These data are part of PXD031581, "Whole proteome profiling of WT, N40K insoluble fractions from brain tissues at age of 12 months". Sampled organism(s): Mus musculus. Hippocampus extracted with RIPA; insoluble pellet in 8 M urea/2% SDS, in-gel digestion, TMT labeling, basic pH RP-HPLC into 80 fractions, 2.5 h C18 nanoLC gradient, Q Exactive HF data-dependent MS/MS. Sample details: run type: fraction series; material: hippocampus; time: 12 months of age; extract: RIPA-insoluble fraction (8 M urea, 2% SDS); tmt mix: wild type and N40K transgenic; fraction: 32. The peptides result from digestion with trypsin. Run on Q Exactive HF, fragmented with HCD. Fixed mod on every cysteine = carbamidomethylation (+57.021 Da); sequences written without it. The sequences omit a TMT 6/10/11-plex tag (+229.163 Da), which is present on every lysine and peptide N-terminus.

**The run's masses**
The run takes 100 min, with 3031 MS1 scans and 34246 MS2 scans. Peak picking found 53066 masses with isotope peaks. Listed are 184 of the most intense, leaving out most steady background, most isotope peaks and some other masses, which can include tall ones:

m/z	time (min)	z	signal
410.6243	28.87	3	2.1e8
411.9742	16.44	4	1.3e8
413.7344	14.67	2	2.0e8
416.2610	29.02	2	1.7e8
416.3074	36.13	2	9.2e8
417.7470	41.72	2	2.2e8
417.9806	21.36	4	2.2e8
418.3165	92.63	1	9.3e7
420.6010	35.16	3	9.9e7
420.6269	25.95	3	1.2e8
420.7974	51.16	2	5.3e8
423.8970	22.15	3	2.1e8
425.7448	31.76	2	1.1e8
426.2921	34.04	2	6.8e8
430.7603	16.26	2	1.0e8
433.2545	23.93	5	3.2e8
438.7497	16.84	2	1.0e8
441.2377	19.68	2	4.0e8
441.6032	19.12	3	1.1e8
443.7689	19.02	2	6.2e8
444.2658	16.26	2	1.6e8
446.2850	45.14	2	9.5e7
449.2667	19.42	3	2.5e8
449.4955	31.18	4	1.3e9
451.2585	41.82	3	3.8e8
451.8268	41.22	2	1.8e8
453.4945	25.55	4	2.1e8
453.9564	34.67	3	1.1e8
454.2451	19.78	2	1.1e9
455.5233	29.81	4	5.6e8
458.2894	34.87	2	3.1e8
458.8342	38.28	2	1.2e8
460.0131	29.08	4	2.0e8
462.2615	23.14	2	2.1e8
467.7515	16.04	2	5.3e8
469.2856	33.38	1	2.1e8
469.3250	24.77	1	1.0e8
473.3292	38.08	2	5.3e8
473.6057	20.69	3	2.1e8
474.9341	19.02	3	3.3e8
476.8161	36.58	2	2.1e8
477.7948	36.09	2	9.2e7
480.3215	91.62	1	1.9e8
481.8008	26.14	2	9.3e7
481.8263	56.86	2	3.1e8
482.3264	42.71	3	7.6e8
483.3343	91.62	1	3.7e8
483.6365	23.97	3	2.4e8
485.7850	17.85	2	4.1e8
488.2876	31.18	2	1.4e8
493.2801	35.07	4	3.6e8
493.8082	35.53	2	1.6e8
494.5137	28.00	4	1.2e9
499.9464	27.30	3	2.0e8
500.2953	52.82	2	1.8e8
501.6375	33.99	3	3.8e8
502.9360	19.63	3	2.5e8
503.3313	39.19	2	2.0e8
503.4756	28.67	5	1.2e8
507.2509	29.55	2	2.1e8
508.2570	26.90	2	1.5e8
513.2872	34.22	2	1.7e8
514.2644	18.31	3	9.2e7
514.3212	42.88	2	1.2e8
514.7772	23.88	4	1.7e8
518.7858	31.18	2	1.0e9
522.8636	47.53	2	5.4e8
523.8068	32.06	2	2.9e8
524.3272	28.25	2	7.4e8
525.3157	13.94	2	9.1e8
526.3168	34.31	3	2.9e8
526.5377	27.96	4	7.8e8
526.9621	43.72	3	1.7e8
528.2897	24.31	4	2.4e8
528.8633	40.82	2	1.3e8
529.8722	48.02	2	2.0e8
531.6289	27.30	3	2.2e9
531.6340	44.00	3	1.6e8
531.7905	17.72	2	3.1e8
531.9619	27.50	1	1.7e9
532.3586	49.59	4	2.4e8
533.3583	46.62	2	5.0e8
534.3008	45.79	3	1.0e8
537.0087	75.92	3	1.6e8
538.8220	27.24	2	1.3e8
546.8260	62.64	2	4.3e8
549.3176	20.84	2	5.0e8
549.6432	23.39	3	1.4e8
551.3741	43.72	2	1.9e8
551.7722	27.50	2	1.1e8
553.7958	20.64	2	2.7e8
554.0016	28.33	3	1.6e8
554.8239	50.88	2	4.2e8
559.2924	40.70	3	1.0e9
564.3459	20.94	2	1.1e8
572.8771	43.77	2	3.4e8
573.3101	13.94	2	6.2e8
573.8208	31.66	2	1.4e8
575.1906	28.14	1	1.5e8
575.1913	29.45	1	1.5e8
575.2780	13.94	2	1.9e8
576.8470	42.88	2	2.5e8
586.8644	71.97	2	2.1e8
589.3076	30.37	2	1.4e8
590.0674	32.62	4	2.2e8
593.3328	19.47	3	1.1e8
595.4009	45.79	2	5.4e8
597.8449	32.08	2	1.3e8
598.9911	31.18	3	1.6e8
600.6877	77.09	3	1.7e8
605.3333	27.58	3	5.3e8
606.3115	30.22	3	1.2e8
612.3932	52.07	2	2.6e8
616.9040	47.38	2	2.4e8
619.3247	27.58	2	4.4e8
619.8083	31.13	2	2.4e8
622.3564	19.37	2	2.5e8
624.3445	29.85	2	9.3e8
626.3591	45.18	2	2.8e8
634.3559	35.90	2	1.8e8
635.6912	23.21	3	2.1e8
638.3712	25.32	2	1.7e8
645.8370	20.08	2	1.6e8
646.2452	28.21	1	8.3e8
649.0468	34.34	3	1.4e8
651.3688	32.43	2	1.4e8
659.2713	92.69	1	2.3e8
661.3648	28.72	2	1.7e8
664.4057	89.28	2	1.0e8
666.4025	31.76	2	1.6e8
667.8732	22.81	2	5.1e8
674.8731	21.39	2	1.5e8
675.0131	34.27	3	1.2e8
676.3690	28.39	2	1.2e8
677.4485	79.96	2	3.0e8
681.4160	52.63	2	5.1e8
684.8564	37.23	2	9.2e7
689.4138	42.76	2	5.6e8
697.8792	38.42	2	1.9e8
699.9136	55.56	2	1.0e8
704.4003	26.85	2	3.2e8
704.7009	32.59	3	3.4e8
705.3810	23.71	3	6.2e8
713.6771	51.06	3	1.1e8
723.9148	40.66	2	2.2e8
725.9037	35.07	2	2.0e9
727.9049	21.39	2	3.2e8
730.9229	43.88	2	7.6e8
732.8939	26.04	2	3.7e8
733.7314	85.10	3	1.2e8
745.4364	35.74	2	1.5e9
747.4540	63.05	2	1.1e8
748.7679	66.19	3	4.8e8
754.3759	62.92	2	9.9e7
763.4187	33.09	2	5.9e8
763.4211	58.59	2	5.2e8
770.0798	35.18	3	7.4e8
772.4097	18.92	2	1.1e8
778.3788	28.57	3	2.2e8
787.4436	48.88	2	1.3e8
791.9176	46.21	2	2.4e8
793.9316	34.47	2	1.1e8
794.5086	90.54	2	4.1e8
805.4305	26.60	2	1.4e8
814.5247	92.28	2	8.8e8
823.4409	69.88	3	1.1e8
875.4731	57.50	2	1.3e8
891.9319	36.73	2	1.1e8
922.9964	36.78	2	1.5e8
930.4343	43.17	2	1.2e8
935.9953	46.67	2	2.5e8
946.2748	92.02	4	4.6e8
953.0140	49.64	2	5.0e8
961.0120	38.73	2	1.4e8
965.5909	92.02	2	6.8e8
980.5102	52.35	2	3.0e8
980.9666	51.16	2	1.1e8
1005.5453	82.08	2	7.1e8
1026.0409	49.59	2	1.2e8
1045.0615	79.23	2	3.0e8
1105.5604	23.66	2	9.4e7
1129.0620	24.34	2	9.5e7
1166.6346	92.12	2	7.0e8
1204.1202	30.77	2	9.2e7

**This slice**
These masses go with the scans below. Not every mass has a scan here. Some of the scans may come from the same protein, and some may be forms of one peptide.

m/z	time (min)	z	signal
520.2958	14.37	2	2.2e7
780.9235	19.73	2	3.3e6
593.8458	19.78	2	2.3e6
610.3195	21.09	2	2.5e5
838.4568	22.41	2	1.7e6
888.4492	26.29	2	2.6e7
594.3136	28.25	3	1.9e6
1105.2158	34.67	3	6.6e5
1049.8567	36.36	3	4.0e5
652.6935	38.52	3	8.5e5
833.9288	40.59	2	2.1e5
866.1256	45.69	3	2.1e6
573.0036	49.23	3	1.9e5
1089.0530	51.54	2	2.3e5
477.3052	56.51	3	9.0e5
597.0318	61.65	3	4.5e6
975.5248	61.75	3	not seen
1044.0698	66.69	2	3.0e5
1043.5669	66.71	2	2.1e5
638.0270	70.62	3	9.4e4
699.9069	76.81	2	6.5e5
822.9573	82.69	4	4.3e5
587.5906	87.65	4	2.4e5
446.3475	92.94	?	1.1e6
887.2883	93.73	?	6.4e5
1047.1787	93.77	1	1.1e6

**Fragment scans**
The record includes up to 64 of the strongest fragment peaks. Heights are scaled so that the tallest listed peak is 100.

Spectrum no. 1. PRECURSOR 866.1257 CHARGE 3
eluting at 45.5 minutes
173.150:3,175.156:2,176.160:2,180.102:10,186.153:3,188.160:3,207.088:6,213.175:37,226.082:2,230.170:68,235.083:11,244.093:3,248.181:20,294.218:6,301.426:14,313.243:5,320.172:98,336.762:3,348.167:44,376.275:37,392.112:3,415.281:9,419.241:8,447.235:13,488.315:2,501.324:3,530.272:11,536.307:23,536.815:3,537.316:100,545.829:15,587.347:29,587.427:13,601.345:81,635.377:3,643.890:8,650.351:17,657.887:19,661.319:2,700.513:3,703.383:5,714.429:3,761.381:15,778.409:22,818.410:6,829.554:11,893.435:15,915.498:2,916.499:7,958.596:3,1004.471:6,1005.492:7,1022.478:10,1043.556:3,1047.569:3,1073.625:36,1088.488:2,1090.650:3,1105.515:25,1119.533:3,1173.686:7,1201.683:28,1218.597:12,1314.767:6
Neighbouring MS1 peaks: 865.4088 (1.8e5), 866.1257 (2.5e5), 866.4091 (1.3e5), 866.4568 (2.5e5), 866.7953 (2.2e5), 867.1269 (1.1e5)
Match: KLEEDQIIM[Oxidation]EDQNCK
ID confidence: 99%
Ion assignments: b(5)(2+) = 537.316, b(6)(2+) = 601.345, cleaved tag = 230.170, y(1) = 376.275, b(5) = 1073.625, b(6) = 1201.683, y(7)-CH4SO = 1105.515, y(2) = 536.307, y(4) = 778.409, b(7)(2+) = 657.887, y(3) = 650.351, y(5) = 893.435, y(4)-NH3 = 761.381, b(1) = 587.427, y(8)-CH4SO = 1218.597, b(3) = 829.554, y(6) = 1022.478, b(3)(2+) = 415.281, a(6) = 1173.686, y(6)-H2O = 1004.471, b(1)(2+) = 294.218, b(7) = 1314.767, b(4) = 958.596, b(8)(2+) = 714.429, b(2) = 700.513, int(DQ) = 244.093, int(M[Oxidation]ED) = 392.112

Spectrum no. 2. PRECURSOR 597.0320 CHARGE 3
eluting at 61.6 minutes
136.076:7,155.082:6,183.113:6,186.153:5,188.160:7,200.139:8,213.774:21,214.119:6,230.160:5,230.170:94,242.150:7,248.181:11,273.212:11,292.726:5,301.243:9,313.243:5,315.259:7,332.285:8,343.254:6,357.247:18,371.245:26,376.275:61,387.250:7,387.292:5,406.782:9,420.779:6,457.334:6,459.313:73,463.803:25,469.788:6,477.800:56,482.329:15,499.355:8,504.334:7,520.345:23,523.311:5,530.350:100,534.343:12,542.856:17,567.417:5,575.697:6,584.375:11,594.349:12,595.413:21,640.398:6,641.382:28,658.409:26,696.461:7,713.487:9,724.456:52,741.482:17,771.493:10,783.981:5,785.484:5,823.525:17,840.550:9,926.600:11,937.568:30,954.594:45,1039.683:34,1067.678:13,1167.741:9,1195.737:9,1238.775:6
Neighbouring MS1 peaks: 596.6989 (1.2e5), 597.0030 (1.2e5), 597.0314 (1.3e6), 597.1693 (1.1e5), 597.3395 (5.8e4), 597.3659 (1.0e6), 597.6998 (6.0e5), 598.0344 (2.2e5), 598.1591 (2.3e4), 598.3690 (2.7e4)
Match: LRLEVNLQAM[Oxidation]K
ID confidence: 99%
Ion assignments: y(3)-CH4SO = 530.350, cleaved tag = 230.170, y(2)-CH4SO = 459.313, y(1) = 376.275, b(6)(2+) = 477.800, b(4)-NH3 = 724.456, b(6) = 954.594, a(7) = 1039.683, b(6)-NH3 = 937.568, b(4)(2+) = 371.245, y(4)-CH4SO = 658.409, b(3)-NH3 = 595.413, b(4) = 741.482, b(5)-NH3 = 823.525, b(2)-NH3 = 482.329, b(7) = 1067.678, y(3) = 594.349, b(7)(2+) = 534.343, a(6) = 926.600, y(5)-CH4SO = 771.493, a(4) = 713.487, b(5) = 840.550, a(8) = 1167.741, b(8) = 1195.737, b(2) = 499.355, a(1) = 315.259, b(1) = 343.254, p-CH4SO(3+) = 575.697, b(5)(2+) = 420.779, y(2) = 523.311

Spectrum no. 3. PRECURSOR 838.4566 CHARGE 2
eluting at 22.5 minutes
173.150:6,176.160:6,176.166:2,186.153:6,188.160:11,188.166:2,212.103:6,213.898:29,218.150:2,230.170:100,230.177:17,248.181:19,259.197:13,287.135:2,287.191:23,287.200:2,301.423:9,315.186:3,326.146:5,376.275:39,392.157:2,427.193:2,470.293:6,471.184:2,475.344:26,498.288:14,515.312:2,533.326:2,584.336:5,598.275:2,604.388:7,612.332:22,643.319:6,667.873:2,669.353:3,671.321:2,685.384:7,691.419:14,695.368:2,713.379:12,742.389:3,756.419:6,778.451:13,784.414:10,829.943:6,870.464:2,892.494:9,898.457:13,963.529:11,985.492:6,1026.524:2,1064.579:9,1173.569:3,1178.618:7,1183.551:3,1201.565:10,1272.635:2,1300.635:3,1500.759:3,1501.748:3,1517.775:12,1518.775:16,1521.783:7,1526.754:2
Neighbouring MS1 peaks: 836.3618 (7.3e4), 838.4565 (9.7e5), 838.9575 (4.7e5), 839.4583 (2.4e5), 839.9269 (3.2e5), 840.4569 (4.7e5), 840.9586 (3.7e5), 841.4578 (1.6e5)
Match: GPNNTANSSEVK
ID confidence: 99%
Ion assignments: cleaved tag = 230.170, y(1) = 376.275, y(2) = 475.344, b(1) = 287.191, b(4) = 612.332, y(4) = 691.419, b(3) = 498.288, y(5) = 778.451, a(1) = 259.197, b(7) = 898.457, b(5) = 713.379, y(7) = 963.529, b(10) = 1201.565, b(6) = 784.414, y(6) = 892.494, y(8) = 1064.579, a(5) = 685.384, y(9) = 1178.618, y(3) = 604.388, a(3) = 470.293, a(6) = 756.419, int(PN) = 212.103, b(8) = 985.492, p-NH3(2+) = 829.943, int(PNN) = 326.146, a(4) = 584.336, b(11) = 1300.635, a(10) = 1173.569, b(10)-H2O = 1183.551, a(7) = 870.464, a(11) = 1272.635, int(NTA) = 287.135, y(11)(2+) = 695.368, int(PNNT) = 427.193

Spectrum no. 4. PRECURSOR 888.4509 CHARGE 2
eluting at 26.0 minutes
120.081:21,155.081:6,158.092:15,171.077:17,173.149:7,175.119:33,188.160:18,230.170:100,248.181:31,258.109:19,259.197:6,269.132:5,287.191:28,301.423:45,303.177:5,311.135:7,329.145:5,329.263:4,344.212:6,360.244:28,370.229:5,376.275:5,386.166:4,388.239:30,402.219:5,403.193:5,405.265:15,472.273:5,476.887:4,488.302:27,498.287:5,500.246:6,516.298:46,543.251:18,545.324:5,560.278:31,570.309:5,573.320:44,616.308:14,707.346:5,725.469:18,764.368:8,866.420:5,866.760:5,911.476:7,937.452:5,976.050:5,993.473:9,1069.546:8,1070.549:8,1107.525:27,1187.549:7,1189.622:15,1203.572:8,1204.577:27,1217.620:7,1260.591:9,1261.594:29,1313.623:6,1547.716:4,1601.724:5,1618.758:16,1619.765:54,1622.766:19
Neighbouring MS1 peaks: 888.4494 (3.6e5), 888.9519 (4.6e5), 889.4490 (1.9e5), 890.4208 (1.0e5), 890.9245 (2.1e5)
Match: GTQGPP[Oxidation]GATGFP[Oxidation]GSAGR
ID confidence: 70%
Ion assignments: cleaved tag = 230.170, b(3) = 516.298, b(4) = 573.320, y(1) = 175.119, y(6) = 560.278, b(2) = 388.239, b(1) = 287.191, a(2) = 360.244, a(3) = 488.302, imm F = 120.081, int(P[Oxidation]GS) = 258.109, y(6)-NH3 = 543.251, y(1)-NH3 = 158.092, y(11) = 993.473, y(14) = 1260.591, y(8) = 764.368, y(13) = 1203.572, b(10) iso1 = 1070.549, b(10) = 1069.546, b(8) = 911.476, a(1) = 259.197, y(3) = 303.177, int(P[Oxidation]GSA) = 329.145, b(3)-H2O = 498.287, y(7) = 707.346, a(4) = 545.324, b(2)-H2O = 370.229, int(P[Oxidation]GSAG) = 386.166

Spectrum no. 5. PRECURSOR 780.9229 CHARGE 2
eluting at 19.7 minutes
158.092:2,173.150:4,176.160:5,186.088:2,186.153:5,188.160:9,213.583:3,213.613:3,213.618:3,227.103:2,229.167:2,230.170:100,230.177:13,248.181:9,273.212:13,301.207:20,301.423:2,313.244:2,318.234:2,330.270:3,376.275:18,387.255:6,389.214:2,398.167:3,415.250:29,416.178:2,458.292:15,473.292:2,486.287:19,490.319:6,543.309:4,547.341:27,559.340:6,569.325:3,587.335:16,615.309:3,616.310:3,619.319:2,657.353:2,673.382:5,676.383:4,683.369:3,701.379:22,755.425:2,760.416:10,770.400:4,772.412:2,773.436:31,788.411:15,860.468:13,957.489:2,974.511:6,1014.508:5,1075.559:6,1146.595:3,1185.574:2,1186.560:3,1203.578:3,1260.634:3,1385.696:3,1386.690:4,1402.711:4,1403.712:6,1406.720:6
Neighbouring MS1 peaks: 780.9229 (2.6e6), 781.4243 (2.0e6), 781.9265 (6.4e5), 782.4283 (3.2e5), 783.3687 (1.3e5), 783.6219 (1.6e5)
Match: ANATNSPEGNK
ID confidence: 99%
Ion assignments: cleaved tag = 230.170, y(5) = 773.436, b(2) = 415.250, y(3) = 547.341, b(5) = 701.379, b(1) = 301.207, b(3) = 486.287, y(1) = 376.275, b(4) = 587.335, a(3) = 458.292, b(6) = 788.411, a(1) = 273.212, y(6) = 860.468, a(6) = 760.416, y(2) = 490.319, a(4) = 559.340, a(2) = 387.255, y(8) = 1075.559, y(7) = 974.511, b(8) = 1014.508, a(5) = 673.382, b(6)-H2O = 770.400, y(4) = 676.383, b(5)-H2O = 683.369, int(PEGN) = 398.167, y(9) = 1146.595, y(10) = 1260.634, b(4)-H2O = 569.325, y(2)-NH3 = 473.292, p-NH3(2+) = 772.412, int(PE) = 227.103, b(10) = 1185.574, y(5)-H2O = 755.425, y(7)-NH3 = 957.489, int(NA) = 186.088, int(NA-CO) = 158.092

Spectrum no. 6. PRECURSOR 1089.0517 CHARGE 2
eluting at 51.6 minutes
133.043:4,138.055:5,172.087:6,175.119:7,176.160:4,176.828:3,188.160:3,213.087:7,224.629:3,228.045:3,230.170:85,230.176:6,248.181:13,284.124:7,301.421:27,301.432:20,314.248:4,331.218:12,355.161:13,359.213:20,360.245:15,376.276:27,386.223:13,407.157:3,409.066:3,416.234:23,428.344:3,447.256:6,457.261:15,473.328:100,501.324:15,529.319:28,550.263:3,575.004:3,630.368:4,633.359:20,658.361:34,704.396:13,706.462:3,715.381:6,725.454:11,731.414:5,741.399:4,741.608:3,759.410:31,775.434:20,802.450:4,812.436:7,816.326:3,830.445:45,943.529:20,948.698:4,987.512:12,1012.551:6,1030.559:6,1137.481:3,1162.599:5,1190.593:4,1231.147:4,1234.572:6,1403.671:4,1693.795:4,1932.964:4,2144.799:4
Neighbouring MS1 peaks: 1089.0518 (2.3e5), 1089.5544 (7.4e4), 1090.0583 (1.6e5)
Match: EGLETAISCPDAACPK
ID confidence: 99%
Ion assignments: y(2) = 473.328, cleaved tag = 230.170, b(6) = 830.445, b(4) = 658.361, b(5) = 759.410, b(3) = 529.319, y(1) = 376.276, b(2) = 416.234, y(3) = 633.359, y(5) = 775.434, b(7) = 943.529, b(1) = 359.213, a(3) = 501.324, int(PDAA) = 355.161, y(4) = 704.396, a(1) = 331.218, y(7) = 987.512, int(PDA) = 284.124, int(PD) = 213.087, b(6)-H2O = 812.436, y(9) = 1234.572, b(8) = 1030.559, b(8)-H2O = 1012.551, a(9) = 1162.599, a(5) = 731.414, b(5)-H2O = 741.399, b(9) = 1190.593, a(6) = 802.450, a(4) = 630.368, imm C(cam) = 133.043

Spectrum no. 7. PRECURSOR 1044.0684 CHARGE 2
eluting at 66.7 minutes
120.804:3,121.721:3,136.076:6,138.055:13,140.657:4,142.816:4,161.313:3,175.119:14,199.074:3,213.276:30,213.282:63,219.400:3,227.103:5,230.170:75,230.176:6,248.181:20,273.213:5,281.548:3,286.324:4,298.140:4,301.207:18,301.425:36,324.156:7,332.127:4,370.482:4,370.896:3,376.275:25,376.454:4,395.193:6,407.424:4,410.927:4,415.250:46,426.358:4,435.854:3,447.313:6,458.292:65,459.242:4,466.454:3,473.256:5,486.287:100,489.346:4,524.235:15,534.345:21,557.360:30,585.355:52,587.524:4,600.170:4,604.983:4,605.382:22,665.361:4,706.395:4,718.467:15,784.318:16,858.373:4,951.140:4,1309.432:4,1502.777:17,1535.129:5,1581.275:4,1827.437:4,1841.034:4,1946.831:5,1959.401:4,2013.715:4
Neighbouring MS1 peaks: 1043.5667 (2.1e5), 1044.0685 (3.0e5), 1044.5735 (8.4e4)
Match: ANAVPPEAEMELASAK at M+1
ID confidence: 99%
Ion assignments: b(3) = 486.287, cleaved tag = 230.170, a(3) = 458.292, b(4) = 585.355, b(2) = 415.250, a(4) = 557.360, y(1) = 376.275, y(4) = 605.382, y(3) = 534.345, b(1) = 301.207, int(PPEAE) = 524.235, y(5) = 718.467, int(PPE) = 324.156, y(2) = 447.313, int(PPEA) = 395.193, a(1) = 273.213, int(PE) = 227.103, int(PEA) = 298.140, int(AEM) = 332.127

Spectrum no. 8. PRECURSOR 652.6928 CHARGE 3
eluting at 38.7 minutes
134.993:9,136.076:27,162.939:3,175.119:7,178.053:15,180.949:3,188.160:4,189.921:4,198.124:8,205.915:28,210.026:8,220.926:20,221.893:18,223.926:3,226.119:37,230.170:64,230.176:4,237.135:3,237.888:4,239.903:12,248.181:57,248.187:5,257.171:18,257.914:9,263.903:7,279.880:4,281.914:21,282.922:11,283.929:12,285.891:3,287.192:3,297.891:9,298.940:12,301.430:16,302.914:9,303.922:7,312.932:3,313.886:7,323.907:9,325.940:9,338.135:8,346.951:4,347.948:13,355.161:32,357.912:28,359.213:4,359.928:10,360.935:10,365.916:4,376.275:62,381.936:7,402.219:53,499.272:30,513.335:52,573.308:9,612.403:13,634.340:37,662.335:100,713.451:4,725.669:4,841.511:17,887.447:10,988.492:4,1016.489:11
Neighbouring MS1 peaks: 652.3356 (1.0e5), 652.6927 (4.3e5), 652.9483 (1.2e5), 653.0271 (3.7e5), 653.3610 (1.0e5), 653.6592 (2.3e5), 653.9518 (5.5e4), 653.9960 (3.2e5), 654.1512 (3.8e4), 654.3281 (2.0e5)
Match: GDPYPQEVGATVHK
ID confidence: 99%
Ion assignments: b(4) = 662.335, cleaved tag = 230.170, y(1) = 376.275, b(2) = 402.219, y(2) = 513.335, a(4) = 634.340, int(PQE) = 355.161, b(3) = 499.272, imm Y = 136.076, y(2)(2+) = 257.171, y(6) = 841.511, y(3) = 612.403, b(7) = 1016.489, b(6) = 887.447, y(4) = 713.451, a(7) = 988.492, b(1) = 287.192

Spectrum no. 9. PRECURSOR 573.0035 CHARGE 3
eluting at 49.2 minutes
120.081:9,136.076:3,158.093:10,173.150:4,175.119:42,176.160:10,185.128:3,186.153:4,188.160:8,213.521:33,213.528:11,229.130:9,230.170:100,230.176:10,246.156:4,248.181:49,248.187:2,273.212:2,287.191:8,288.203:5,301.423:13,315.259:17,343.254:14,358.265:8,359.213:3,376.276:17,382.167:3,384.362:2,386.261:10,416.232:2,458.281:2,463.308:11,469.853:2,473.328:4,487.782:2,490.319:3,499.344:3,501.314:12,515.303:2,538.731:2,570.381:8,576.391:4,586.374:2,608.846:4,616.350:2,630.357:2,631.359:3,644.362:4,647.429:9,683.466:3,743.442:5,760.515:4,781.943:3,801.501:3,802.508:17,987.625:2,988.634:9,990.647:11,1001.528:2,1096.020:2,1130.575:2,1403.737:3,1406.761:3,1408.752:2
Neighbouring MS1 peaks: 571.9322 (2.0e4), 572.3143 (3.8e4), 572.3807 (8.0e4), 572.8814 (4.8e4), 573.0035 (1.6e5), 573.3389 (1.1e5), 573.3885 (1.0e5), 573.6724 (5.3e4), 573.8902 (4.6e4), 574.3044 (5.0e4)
Match: KEEELQ[Deamidated]AALAR
ID confidence: 99%
Ion assignments: cleaved tag = 230.170, y(1) = 175.119, y(5) = 501.314, y(1)-NH3 = 158.093, y(2)-NH3 = 229.130, y(7) = 743.442, b(6)(2+) = 608.846, b(7)(2+) = 644.362, y(2) = 246.156, y(9) = 1001.528, y(6) = 630.357, b(4)(2+) = 487.782, y(10) = 1130.575

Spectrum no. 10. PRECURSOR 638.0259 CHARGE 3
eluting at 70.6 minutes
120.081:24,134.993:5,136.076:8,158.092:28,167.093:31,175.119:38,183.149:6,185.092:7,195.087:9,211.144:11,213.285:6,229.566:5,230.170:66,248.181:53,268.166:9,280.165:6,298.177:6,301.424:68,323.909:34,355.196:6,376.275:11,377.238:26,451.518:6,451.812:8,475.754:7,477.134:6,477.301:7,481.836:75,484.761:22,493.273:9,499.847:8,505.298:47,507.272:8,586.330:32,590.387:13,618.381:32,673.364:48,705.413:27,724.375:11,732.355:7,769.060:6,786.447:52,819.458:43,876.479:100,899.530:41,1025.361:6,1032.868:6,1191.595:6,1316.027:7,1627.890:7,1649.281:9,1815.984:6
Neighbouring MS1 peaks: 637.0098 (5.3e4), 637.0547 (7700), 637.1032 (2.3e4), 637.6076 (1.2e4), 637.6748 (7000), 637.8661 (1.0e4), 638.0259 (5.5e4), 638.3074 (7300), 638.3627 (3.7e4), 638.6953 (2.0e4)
Match: FQLSNGHLLSPLGSGR
ID confidence: 99%
Ion assignments: b(6) = 876.479, cleaved tag = 230.170, y(8) = 786.447, y(7) = 673.364, b(2) = 505.298, b(5) = 819.458, y(9) = 899.530, y(1) = 175.119, b(3) = 618.381, y(6) = 586.330, int(GH-CO) = 167.093, y(1)-NH3 = 158.092, b(4) = 705.413, b(1) = 377.238, imm F = 120.081, a(3) = 590.387, int(PL) = 211.144, int(GH) = 195.087, int(PLG) = 268.166, b(7)(2+) = 507.272, a(2) = 477.301, int(SP) = 185.092, int(SPLG) = 355.196, int(LSP) = 298.177, int(LSP-H2O) = 280.165, int(PL-CO) = 183.149

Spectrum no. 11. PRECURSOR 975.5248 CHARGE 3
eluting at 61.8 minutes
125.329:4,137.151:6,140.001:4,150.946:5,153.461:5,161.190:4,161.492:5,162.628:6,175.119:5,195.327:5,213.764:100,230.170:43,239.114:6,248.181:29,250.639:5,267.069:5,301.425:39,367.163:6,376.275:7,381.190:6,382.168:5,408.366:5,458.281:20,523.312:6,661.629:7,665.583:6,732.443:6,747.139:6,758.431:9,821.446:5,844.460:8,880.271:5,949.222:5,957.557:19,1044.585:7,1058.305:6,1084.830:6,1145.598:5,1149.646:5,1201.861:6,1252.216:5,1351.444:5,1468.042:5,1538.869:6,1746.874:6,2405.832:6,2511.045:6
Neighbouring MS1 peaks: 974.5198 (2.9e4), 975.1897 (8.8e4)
Match: VELADSVESSPPSITHSPQNELK at M+2
ID confidence: 90%
Ion assignments: cleaved tag = 230.170, b(2) = 458.281, y(6) = 957.557, b(6) = 844.460, y(7) = 1044.585, y(1) = 376.275, y(4) = 732.443

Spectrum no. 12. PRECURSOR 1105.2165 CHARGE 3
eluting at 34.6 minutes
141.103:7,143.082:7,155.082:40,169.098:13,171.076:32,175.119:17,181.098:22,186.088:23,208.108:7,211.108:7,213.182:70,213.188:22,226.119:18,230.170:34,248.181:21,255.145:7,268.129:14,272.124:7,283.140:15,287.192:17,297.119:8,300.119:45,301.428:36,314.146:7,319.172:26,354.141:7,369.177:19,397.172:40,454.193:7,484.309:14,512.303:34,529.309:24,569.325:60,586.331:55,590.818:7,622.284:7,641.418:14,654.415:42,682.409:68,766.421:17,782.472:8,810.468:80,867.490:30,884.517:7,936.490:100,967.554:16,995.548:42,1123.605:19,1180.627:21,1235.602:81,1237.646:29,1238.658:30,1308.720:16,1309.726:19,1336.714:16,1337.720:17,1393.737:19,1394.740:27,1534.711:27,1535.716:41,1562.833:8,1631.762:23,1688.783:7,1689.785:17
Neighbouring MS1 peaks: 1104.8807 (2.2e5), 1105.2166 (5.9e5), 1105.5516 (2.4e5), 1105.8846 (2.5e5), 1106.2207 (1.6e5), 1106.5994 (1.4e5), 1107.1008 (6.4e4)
Match: GPQGLQGQQGGVGPAGPP[Oxidation]GEP[Oxidation]GEP[Oxidation]GPM[Oxidation]GPIGSR
ID confidence: 20%
Other contenders: GPQGLQGQQGGVGP[Oxidation]AGPP[Oxidation]GEP[Oxidation]GEP[Oxidation]GPMGPIGSR 10%; GPQGLQGQQGGVGPAGP[Oxidation]P[Oxidation]GEP[Oxidation]GEP[Oxidation]GPMGPIGSR 10%; GPQGLQGQQGGVGPAGPP[Oxidation]GEP[Oxidation]GEP[Oxidation]GP[Oxidation]MGPIGSR 10%
The peaks do not settle the modification site.
Ion assignments for the leading candidate: y(10)-CH4SO = 936.490, y(13)-CH4SO = 1235.602, b(6) = 810.468, b(5) = 682.409, b(4) = 569.325, y(6) = 586.331, int(P[Oxidation]GE) = 300.119, b(8) = 995.548, a(5) = 654.415, y(16)-CH4SO iso1 = 1535.716, int(PP[Oxidation]GE) = 397.172, b(3) = 512.303, cleaved tag = 230.170, b(11) iso1 = 1238.658, b(7) = 867.490, b(11) = 1237.646, b(13) iso1 = 1394.740, y(16)-CH4SO = 1534.711, y(3) = 319.172, y(5) = 529.309, y(17)-CH4SO = 1631.762, b(10) = 1180.627, b(13) = 1393.737, b(9) = 1123.605, a(12) iso1 = 1309.726, int(GPA) = 226.119, y(8)-CH4SO = 766.421, b(12) iso1 = 1337.720, y(1) = 175.119, b(1) = 287.192, a(8) = 967.554, a(12) = 1308.720, b(12) = 1336.714, int(PQG) = 283.140, a(3) = 484.309, int(GPP[Oxidation]) = 268.129, a(6) = 782.472, int(QGQ) = 314.146, y(18)-CH4SO = 1688.783

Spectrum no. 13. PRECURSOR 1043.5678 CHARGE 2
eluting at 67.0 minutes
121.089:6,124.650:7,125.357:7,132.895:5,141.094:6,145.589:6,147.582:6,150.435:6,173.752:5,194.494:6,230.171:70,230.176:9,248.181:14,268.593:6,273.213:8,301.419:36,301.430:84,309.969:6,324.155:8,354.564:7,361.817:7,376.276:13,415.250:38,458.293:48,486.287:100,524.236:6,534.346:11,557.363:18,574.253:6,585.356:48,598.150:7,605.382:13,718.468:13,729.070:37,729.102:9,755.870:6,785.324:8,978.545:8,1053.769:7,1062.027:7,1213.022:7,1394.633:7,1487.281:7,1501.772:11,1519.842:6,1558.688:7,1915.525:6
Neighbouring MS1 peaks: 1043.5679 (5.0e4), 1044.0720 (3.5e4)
Match: ANAVPPEAEMELASAK
ID confidence: 99%
Ion assignments: b(3) = 486.287, cleaved tag = 230.171, b(4) = 585.356, a(3) = 458.293, b(2) = 415.250, a(4) = 557.363, y(1) = 376.276, y(5) = 718.468, y(4) = 605.382, y(3) = 534.346, y(12) = 1501.772, int(PPE) = 324.155, a(1) = 273.213, y(7) = 978.545, int(PPEAE) = 524.236

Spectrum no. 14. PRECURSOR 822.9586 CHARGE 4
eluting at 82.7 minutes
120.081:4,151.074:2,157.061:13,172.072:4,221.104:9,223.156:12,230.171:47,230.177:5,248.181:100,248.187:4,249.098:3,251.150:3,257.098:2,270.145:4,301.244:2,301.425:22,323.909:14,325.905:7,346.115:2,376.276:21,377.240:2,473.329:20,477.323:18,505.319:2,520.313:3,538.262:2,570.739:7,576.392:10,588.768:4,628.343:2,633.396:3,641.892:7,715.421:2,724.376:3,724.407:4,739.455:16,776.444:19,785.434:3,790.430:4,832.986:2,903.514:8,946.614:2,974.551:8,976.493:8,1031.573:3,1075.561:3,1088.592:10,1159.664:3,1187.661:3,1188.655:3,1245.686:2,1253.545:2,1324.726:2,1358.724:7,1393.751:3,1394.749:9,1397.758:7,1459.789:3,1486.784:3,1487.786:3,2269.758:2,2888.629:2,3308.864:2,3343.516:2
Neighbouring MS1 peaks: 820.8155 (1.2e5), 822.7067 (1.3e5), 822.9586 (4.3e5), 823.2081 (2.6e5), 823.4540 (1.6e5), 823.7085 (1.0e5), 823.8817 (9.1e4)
Match: no reliable match

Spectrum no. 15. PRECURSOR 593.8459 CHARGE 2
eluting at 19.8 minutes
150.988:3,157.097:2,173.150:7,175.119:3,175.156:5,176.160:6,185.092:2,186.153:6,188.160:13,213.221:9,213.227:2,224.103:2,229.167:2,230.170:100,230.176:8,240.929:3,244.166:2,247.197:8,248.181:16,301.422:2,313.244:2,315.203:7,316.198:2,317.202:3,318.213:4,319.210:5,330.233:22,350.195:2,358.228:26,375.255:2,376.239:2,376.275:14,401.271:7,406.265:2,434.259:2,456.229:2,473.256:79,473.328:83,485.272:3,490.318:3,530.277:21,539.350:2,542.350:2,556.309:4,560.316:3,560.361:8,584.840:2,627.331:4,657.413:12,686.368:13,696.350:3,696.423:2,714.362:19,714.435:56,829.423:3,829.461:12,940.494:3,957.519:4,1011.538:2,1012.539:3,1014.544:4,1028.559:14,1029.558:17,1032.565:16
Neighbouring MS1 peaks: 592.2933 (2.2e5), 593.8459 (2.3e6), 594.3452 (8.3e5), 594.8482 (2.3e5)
Match: QDGPSPK
ID confidence: 99%
Ion assignments: cleaved tag = 230.170, y(2) = 473.328, b(2) = 473.256, y(5) = 714.435, b(1) = 358.228, a(1) = 330.233, b(3) = 530.277, b(5) = 714.362, y(1) = 376.275, a(5) = 686.368, y(4) = 657.413, y(6) = 829.461, y(3) = 560.361, b(4) = 627.331, b(5)-H2O = 696.350, b(2)-NH3 = 456.229, y(3)-H2O = 542.350, int(PS) = 185.092, y(5)-H2O = 696.423, int(PS-CO) = 157.097, p-H2O(2+) = 584.840

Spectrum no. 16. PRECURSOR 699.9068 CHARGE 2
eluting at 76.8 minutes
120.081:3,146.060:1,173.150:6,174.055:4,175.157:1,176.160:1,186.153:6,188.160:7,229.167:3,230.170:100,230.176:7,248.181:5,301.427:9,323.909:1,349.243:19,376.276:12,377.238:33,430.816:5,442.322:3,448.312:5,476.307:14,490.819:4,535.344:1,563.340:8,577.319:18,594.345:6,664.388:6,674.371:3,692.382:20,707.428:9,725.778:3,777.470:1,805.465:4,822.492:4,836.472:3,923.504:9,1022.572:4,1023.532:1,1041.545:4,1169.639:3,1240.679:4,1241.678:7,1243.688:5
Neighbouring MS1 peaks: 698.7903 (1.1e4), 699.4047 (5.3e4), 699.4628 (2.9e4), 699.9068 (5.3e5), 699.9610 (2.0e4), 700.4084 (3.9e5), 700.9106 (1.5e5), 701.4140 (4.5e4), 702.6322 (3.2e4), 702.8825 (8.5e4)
Match: FVSELW[Dioxidation]K
ID confidence: 90%
Ion assignments: cleaved tag = 230.170, b(1) = 377.238, b(4) = 692.382, a(1) = 349.243, y(2)-NH3 = 577.319, b(2) = 476.307, y(1) = 376.276, y(3) = 707.428, y(5) = 923.504, b(3) = 563.340, y(2) = 594.345, a(4) = 664.388, a(2) = 448.312, b(5) = 805.465, y(6) = 1022.572, imm F = 120.081, y(4) = 836.472, b(4)-H2O = 674.371, a(5) = 777.470, a(3) = 535.344, b(6) = 1023.532

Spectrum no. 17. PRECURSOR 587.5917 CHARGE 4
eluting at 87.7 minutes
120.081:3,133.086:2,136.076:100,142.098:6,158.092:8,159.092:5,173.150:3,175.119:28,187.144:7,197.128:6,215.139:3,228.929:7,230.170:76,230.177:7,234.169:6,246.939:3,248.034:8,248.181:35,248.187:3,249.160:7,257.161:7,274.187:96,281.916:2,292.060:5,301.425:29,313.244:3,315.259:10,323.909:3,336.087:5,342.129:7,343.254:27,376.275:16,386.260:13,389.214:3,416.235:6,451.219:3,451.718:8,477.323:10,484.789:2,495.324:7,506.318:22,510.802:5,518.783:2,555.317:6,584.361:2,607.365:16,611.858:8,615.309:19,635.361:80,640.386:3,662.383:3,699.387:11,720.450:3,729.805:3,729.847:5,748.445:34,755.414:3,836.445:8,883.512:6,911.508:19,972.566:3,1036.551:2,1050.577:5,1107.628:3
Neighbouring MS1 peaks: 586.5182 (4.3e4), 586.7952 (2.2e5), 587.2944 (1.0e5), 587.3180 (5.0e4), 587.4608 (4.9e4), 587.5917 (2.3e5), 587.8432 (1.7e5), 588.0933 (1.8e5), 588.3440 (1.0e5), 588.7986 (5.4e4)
Match: IYEIYLTLHKPEDVR
ID confidence: 99%
Ion assignments: imm Y = 136.076, y(2) = 274.187, b(3) = 635.361, cleaved tag = 230.170, b(4) = 748.445, y(1) = 175.119, b(1) = 343.254, b(2) = 506.318, y(5) = 615.309, b(5) = 911.508, a(3) = 607.365, int(KPED) = 699.387, a(1) = 315.259, y(8)(2+) = 611.858, y(1)-NH3 = 158.092, int(HK) = 495.324, y(2)-NH3 = 257.161, int(PED) = 342.129, int(LT-CO) = 187.144, y(7)(2+) = 555.317, a(5) = 883.512, int(LT-H2O) = 197.128, y(9)(2+) = 662.383, a(4) = 720.450, int(LT) = 215.139, y(6) = 972.566, y(3) = 389.214, b(7)-H2O = 1107.628, int(KPE) = 584.361

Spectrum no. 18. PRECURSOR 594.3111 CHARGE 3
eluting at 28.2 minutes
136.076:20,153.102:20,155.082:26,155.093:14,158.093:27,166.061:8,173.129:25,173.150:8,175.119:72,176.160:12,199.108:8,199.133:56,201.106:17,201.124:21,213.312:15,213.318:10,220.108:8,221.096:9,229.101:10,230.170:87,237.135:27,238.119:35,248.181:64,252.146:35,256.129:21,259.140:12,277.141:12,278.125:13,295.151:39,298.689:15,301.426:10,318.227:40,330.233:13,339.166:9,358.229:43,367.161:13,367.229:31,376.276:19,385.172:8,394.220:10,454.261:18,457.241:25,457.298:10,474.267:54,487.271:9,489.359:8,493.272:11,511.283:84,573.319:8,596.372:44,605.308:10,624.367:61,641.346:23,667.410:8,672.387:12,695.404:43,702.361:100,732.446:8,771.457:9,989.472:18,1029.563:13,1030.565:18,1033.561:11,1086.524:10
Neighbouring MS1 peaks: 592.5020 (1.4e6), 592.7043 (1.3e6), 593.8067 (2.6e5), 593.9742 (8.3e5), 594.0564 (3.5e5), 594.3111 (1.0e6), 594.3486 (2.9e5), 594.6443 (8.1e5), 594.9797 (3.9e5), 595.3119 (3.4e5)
Match: HSGIAPGTEPMPTTR
ID confidence: 99%
Ion assignments: y(6) = 702.361, cleaved tag = 230.170, b(3) = 511.283, y(1) = 175.119, b(4) = 624.367, y(4) = 474.267, a(4) = 596.372, b(5) = 695.404, int(PGT-H2O) = 238.119, b(1) = 367.229, y(1)-NH3 = 158.093, y(4)-NH3 = 457.241, int(PGT) = 256.129, y(9) = 989.472, b(2) = 454.261, y(2)-NH3 = 259.140, b(3)-H2O = 493.272, y(10) = 1086.524, y(5) = 605.308, int(PGTE) = 385.172, a(5) = 667.410

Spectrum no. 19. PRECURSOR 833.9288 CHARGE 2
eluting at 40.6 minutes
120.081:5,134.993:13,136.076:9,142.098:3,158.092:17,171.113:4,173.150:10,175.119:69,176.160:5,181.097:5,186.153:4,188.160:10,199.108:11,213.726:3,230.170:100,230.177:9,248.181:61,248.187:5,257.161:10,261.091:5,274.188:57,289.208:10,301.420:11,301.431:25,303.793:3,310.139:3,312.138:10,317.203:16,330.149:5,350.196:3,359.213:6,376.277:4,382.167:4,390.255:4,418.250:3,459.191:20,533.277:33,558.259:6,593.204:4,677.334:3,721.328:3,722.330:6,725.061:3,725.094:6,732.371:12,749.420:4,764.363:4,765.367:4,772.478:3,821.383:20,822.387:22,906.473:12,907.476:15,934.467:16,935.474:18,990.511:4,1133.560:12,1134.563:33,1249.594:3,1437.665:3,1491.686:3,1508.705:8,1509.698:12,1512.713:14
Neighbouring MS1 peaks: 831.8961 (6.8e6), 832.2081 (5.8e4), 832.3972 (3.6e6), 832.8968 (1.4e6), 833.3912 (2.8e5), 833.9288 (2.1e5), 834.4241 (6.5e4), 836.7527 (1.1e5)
Match: STDGSSGLPTMEVR at M+1
ID confidence: 90%
Ion assignments: cleaved tag = 230.170, y(1) = 175.119, y(2) = 274.188, b(3) = 533.277, y(11) iso1 = 1134.563, b(7) iso1 = 822.387, b(7) = 821.383, int(PTME) = 459.191, b(8) iso1 = 935.474, y(1)-NH3 = 158.092, b(8) = 934.467, b(1) = 317.203, a(8) iso1 = 907.476, y(11) = 1133.560, a(8) = 906.473, y(6) = 732.371, a(1) = 289.208, int(PTM-H2O) = 312.138, y(2)-NH3 = 257.161, int(PTMEV) = 558.259, int(PTM) = 330.149, b(6) iso1 = 765.367, a(2) = 390.255, b(6) = 764.363, b(2) = 418.250, b(5) = 677.334

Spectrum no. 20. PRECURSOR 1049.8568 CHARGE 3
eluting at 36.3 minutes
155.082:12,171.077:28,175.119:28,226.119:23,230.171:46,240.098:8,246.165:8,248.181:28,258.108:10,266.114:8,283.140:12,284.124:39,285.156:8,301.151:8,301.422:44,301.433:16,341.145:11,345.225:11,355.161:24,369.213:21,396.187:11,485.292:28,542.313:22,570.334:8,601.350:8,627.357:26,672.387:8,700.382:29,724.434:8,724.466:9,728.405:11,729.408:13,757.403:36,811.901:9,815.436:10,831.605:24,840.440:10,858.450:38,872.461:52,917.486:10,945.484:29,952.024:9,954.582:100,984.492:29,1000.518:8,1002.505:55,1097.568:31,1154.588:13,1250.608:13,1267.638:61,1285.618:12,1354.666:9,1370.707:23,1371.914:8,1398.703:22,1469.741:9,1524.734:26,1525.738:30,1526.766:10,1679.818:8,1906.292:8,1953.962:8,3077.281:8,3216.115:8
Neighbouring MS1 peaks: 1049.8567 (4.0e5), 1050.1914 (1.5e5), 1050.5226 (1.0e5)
Match: GPTGSAGTSGP[Oxidation]P[Oxidation]GLAGPP[Oxidation]GSP[Oxidation]GPQGSTGPQGIR
ID confidence: 70%
Ion assignments: y(13) = 1267.638, b(10) = 1002.505, y(9) = 872.461, cleaved tag = 230.171, int(GP[Oxidation]P[Oxidation]) = 284.124, b(8) = 858.450, b(7) = 757.403, y(11) = 1097.568, y(16) iso1 = 1525.738, b(6) = 700.382, b(10)-H2O = 984.492, b(9) = 945.484, y(1) = 175.119, int(GP[Oxidation]) = 171.077, b(3) = 485.292, y(16) = 1524.734, y(6) = 627.357, int(PP[Oxidation]GS) = 355.161, a(14) = 1370.707, int(PQ) = 226.119, b(4) = 542.313, b(14) = 1398.703, y(13)-NH3 = 1250.608, y(12) = 1154.588, a(7) = 729.408, int(GP) = 155.082, int(GPQ) = 283.140, b(13) = 1285.618, int(GP[Oxidation]P[Oxidation]G) = 341.145, int(P[Oxidation]GPQ) = 396.187, y(3) = 345.225, y(7) = 728.405, int(SGP[Oxidation]) = 258.108, b(8)-H2O = 840.440, y(8) = 815.436, a(9) = 917.486, b(16) = 1526.766, b(15) = 1469.741, y(14) = 1354.666, a(6) = 672.387, y(10) = 1000.518, y(5) = 570.334, int(SGP[Oxidation]-H2O) = 240.098

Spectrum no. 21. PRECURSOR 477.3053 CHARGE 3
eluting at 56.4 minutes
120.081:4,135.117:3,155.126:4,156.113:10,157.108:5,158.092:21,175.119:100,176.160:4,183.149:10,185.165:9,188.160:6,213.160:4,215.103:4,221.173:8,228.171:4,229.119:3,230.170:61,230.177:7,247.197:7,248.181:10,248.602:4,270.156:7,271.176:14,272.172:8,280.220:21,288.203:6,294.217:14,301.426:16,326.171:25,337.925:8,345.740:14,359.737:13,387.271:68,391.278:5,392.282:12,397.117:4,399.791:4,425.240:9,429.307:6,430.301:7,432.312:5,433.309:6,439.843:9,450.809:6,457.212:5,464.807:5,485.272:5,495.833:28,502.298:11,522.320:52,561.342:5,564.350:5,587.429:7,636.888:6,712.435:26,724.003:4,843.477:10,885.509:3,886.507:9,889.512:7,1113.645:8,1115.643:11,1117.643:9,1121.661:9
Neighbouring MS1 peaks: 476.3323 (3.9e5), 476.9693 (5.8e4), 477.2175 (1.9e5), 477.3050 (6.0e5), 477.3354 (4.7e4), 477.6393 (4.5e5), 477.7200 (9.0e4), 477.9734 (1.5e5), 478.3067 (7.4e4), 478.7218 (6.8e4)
Match: KMPLDVLR
ID confidence: 99%
Ion assignments: y(1) = 175.119, y(3) = 387.271, cleaved tag = 230.170, b(5)(2+) = 522.320, y(6) = 712.435, int(PLD) = 326.171, y(1)-NH3 = 158.092, b(1)(2+) = 294.217, y(2)-NH3 = 271.176, b(2)(2+) = 359.737, y(4) = 502.298, y(7) = 843.477, int(VL-CO) = 185.165, int(PLDV) = 425.240, b(1) = 587.429, y(2) = 288.203, int(MPLD) = 457.212, y(4)-NH3 = 485.272, y(1)-H2O = 157.108, b(4)(2+) = 464.807, int(VL) = 213.160, int(DV) = 215.103, int(LD) = 229.119

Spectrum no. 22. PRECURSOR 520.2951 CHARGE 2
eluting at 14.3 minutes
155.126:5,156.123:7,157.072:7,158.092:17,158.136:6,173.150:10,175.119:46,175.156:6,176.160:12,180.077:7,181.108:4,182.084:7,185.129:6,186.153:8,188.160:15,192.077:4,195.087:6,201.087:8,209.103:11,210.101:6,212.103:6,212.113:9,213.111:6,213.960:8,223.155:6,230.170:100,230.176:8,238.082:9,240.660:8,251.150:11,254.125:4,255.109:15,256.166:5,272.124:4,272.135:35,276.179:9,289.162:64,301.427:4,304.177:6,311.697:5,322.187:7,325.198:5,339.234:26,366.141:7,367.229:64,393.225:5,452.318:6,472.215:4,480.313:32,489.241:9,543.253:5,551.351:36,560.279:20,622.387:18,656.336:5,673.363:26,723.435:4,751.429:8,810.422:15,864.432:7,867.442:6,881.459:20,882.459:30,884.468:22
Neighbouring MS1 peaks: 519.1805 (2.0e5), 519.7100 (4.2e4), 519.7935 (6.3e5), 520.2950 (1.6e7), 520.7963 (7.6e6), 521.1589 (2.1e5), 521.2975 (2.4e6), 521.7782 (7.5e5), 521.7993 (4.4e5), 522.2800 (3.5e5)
Match: HLAAENR
ID confidence: 99%
Ion assignments: cleaved tag = 230.170, y(2) = 289.162, b(1) = 367.229, y(1) = 175.119, b(3) = 551.351, y(2)-NH3 = 272.135, b(2) = 480.313, y(6) = 673.363, a(1) = 339.234, y(5) = 560.279, b(4) = 622.387, y(1)-NH3 = 158.092, y(4) = 489.241, int(AE) = 201.087, b(5) = 751.429, int(LA) = 185.129, a(2) = 452.318, y(6)-NH3 = 656.336, b(4)(2+) = 311.697, int(LAA) = 256.166, y(5)-NH3 = 543.253, a(5) = 723.435, int(AAE) = 272.124, y(4)-NH3 = 472.215

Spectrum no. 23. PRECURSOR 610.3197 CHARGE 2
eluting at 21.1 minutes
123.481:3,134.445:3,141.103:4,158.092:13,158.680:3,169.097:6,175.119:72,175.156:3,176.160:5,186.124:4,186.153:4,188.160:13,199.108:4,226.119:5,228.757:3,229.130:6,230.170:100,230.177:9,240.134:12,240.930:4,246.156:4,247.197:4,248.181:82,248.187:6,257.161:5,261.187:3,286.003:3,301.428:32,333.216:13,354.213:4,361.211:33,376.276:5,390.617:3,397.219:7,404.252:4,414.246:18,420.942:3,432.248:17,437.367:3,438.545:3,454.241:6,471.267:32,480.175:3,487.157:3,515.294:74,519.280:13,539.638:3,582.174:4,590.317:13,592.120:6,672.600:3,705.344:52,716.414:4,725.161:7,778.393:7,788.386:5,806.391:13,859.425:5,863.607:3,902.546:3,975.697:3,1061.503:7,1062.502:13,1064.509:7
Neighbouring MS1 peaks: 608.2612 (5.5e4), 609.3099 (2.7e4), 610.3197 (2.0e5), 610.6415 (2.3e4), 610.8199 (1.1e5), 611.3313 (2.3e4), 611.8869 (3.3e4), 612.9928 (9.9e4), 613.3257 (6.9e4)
Match: MASADTPAAR
ID confidence: 99%
Ion assignments: cleaved tag = 230.170, y(5) = 515.294, y(1) = 175.119, b(5) = 705.344, b(1) = 361.211, y(4) = 414.246, b(2) = 432.248, y(1)-NH3 = 158.092, b(4) = 590.317, b(3) = 519.280, b(6) = 806.391, a(1) = 333.216, int(PAA) = 240.134, a(6) = 778.393, y(4)-NH3 = 397.219, y(2)-NH3 = 229.130, int(PA) = 169.097, y(9) = 859.425, y(8) = 788.386, int(PA-CO) = 141.103, y(2) = 246.156, a(2) = 404.252, int(TP) = 199.108

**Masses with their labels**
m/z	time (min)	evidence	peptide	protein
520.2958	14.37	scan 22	HLAAENR	Myh9
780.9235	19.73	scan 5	ANATNSPEGNK	Znf800
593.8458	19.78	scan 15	QDGPSPK	Unc5a
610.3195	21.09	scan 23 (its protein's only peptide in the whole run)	MASADTPAAR	Tnfaip3 (rests on one peptide)
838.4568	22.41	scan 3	GPNNTANSSEVK	Znf800
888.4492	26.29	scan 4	GTQGPP[Oxidation]GATGFP[Oxidation]GSAGR (uncertain)	Col5a2, if the peptide is right
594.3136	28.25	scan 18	HSGIAPGTEPMPTTR	Cul9
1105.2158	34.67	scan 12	GPQGLQGQQGGVGPAGPP[Oxidation]GEP[Oxidation]GEP[Oxidation]GPM[Oxidation]GPIGSR (only a guess)	Col5a2, if the peptide is right
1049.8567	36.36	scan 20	GPTGSAGTSGP[Oxidation]P[Oxidation]GLAGPP[Oxidation]GSP[Oxidation]GPQGSTGPQGIR (uncertain)	Col5a2, if the peptide is right
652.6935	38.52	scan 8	GDPYPQEVGATVHK	Fech
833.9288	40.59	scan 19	STDGSSGLPTMEVR at M+1	Unc5a
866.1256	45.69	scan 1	KLEEDQIIM[Oxidation]EDQNCK	Myh9
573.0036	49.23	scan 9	KEEELQ[Deamidated]AALAR	Myh9 (or a close relative)
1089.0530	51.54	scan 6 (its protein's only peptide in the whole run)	EGLETAISCPDAACPK	Rnf144a (rests on one peptide)
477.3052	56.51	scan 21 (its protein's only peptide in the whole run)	KMPLDVLR	Rab12 (rests on one peptide)
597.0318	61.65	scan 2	LRLEVNLQAM[Oxidation]K	Myh9
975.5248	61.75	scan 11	VELADSVESSPPSITHSPQNELK at M+2	Znf800
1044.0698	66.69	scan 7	ANAVPPEAEMELASAK at M+1	Cul9
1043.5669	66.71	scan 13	ANAVPPEAEMELASAK	Cul9
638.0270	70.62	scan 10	FQLSNGHLLSPLGSGR	Unc5a
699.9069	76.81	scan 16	FVSELW[Dioxidation]K	Myh9
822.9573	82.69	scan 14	no label	-
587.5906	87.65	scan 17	IYEIYLTLHKPEDVR	Unc5a
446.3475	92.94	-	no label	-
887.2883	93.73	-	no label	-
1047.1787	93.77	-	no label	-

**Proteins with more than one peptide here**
- Scans 1, 2, 9, 16 and 22: 5 peptides of Myosin-9 (Myh9, Q8VDD5). These scans cover residues 607-613, 861-867, 975-989, 1081-1091 and 1556-1566 of its 1960 residues. 1 of the peptides could also come from a close relative.
- Scans 3, 5 and 11: 3 peptides of Zinc finger protein 800 (Znf800, Q0VEE6). These scans cover residues 396-430 and 640-650 of its 662 residues.
- Scans 7, 13 and 18: 2 peptides of Cullin-9 (Cul9, Q80TT8). These scans cover residues 616-631 and 902-916 of its 2530 residues.
- Scans 10, 15, 17 and 19: 4 peptides of Netrin receptor UNC5A (Unc5a, Q8K1S4). These scans cover residues 92-105, 441-463 and 531-545 of its 898 residues.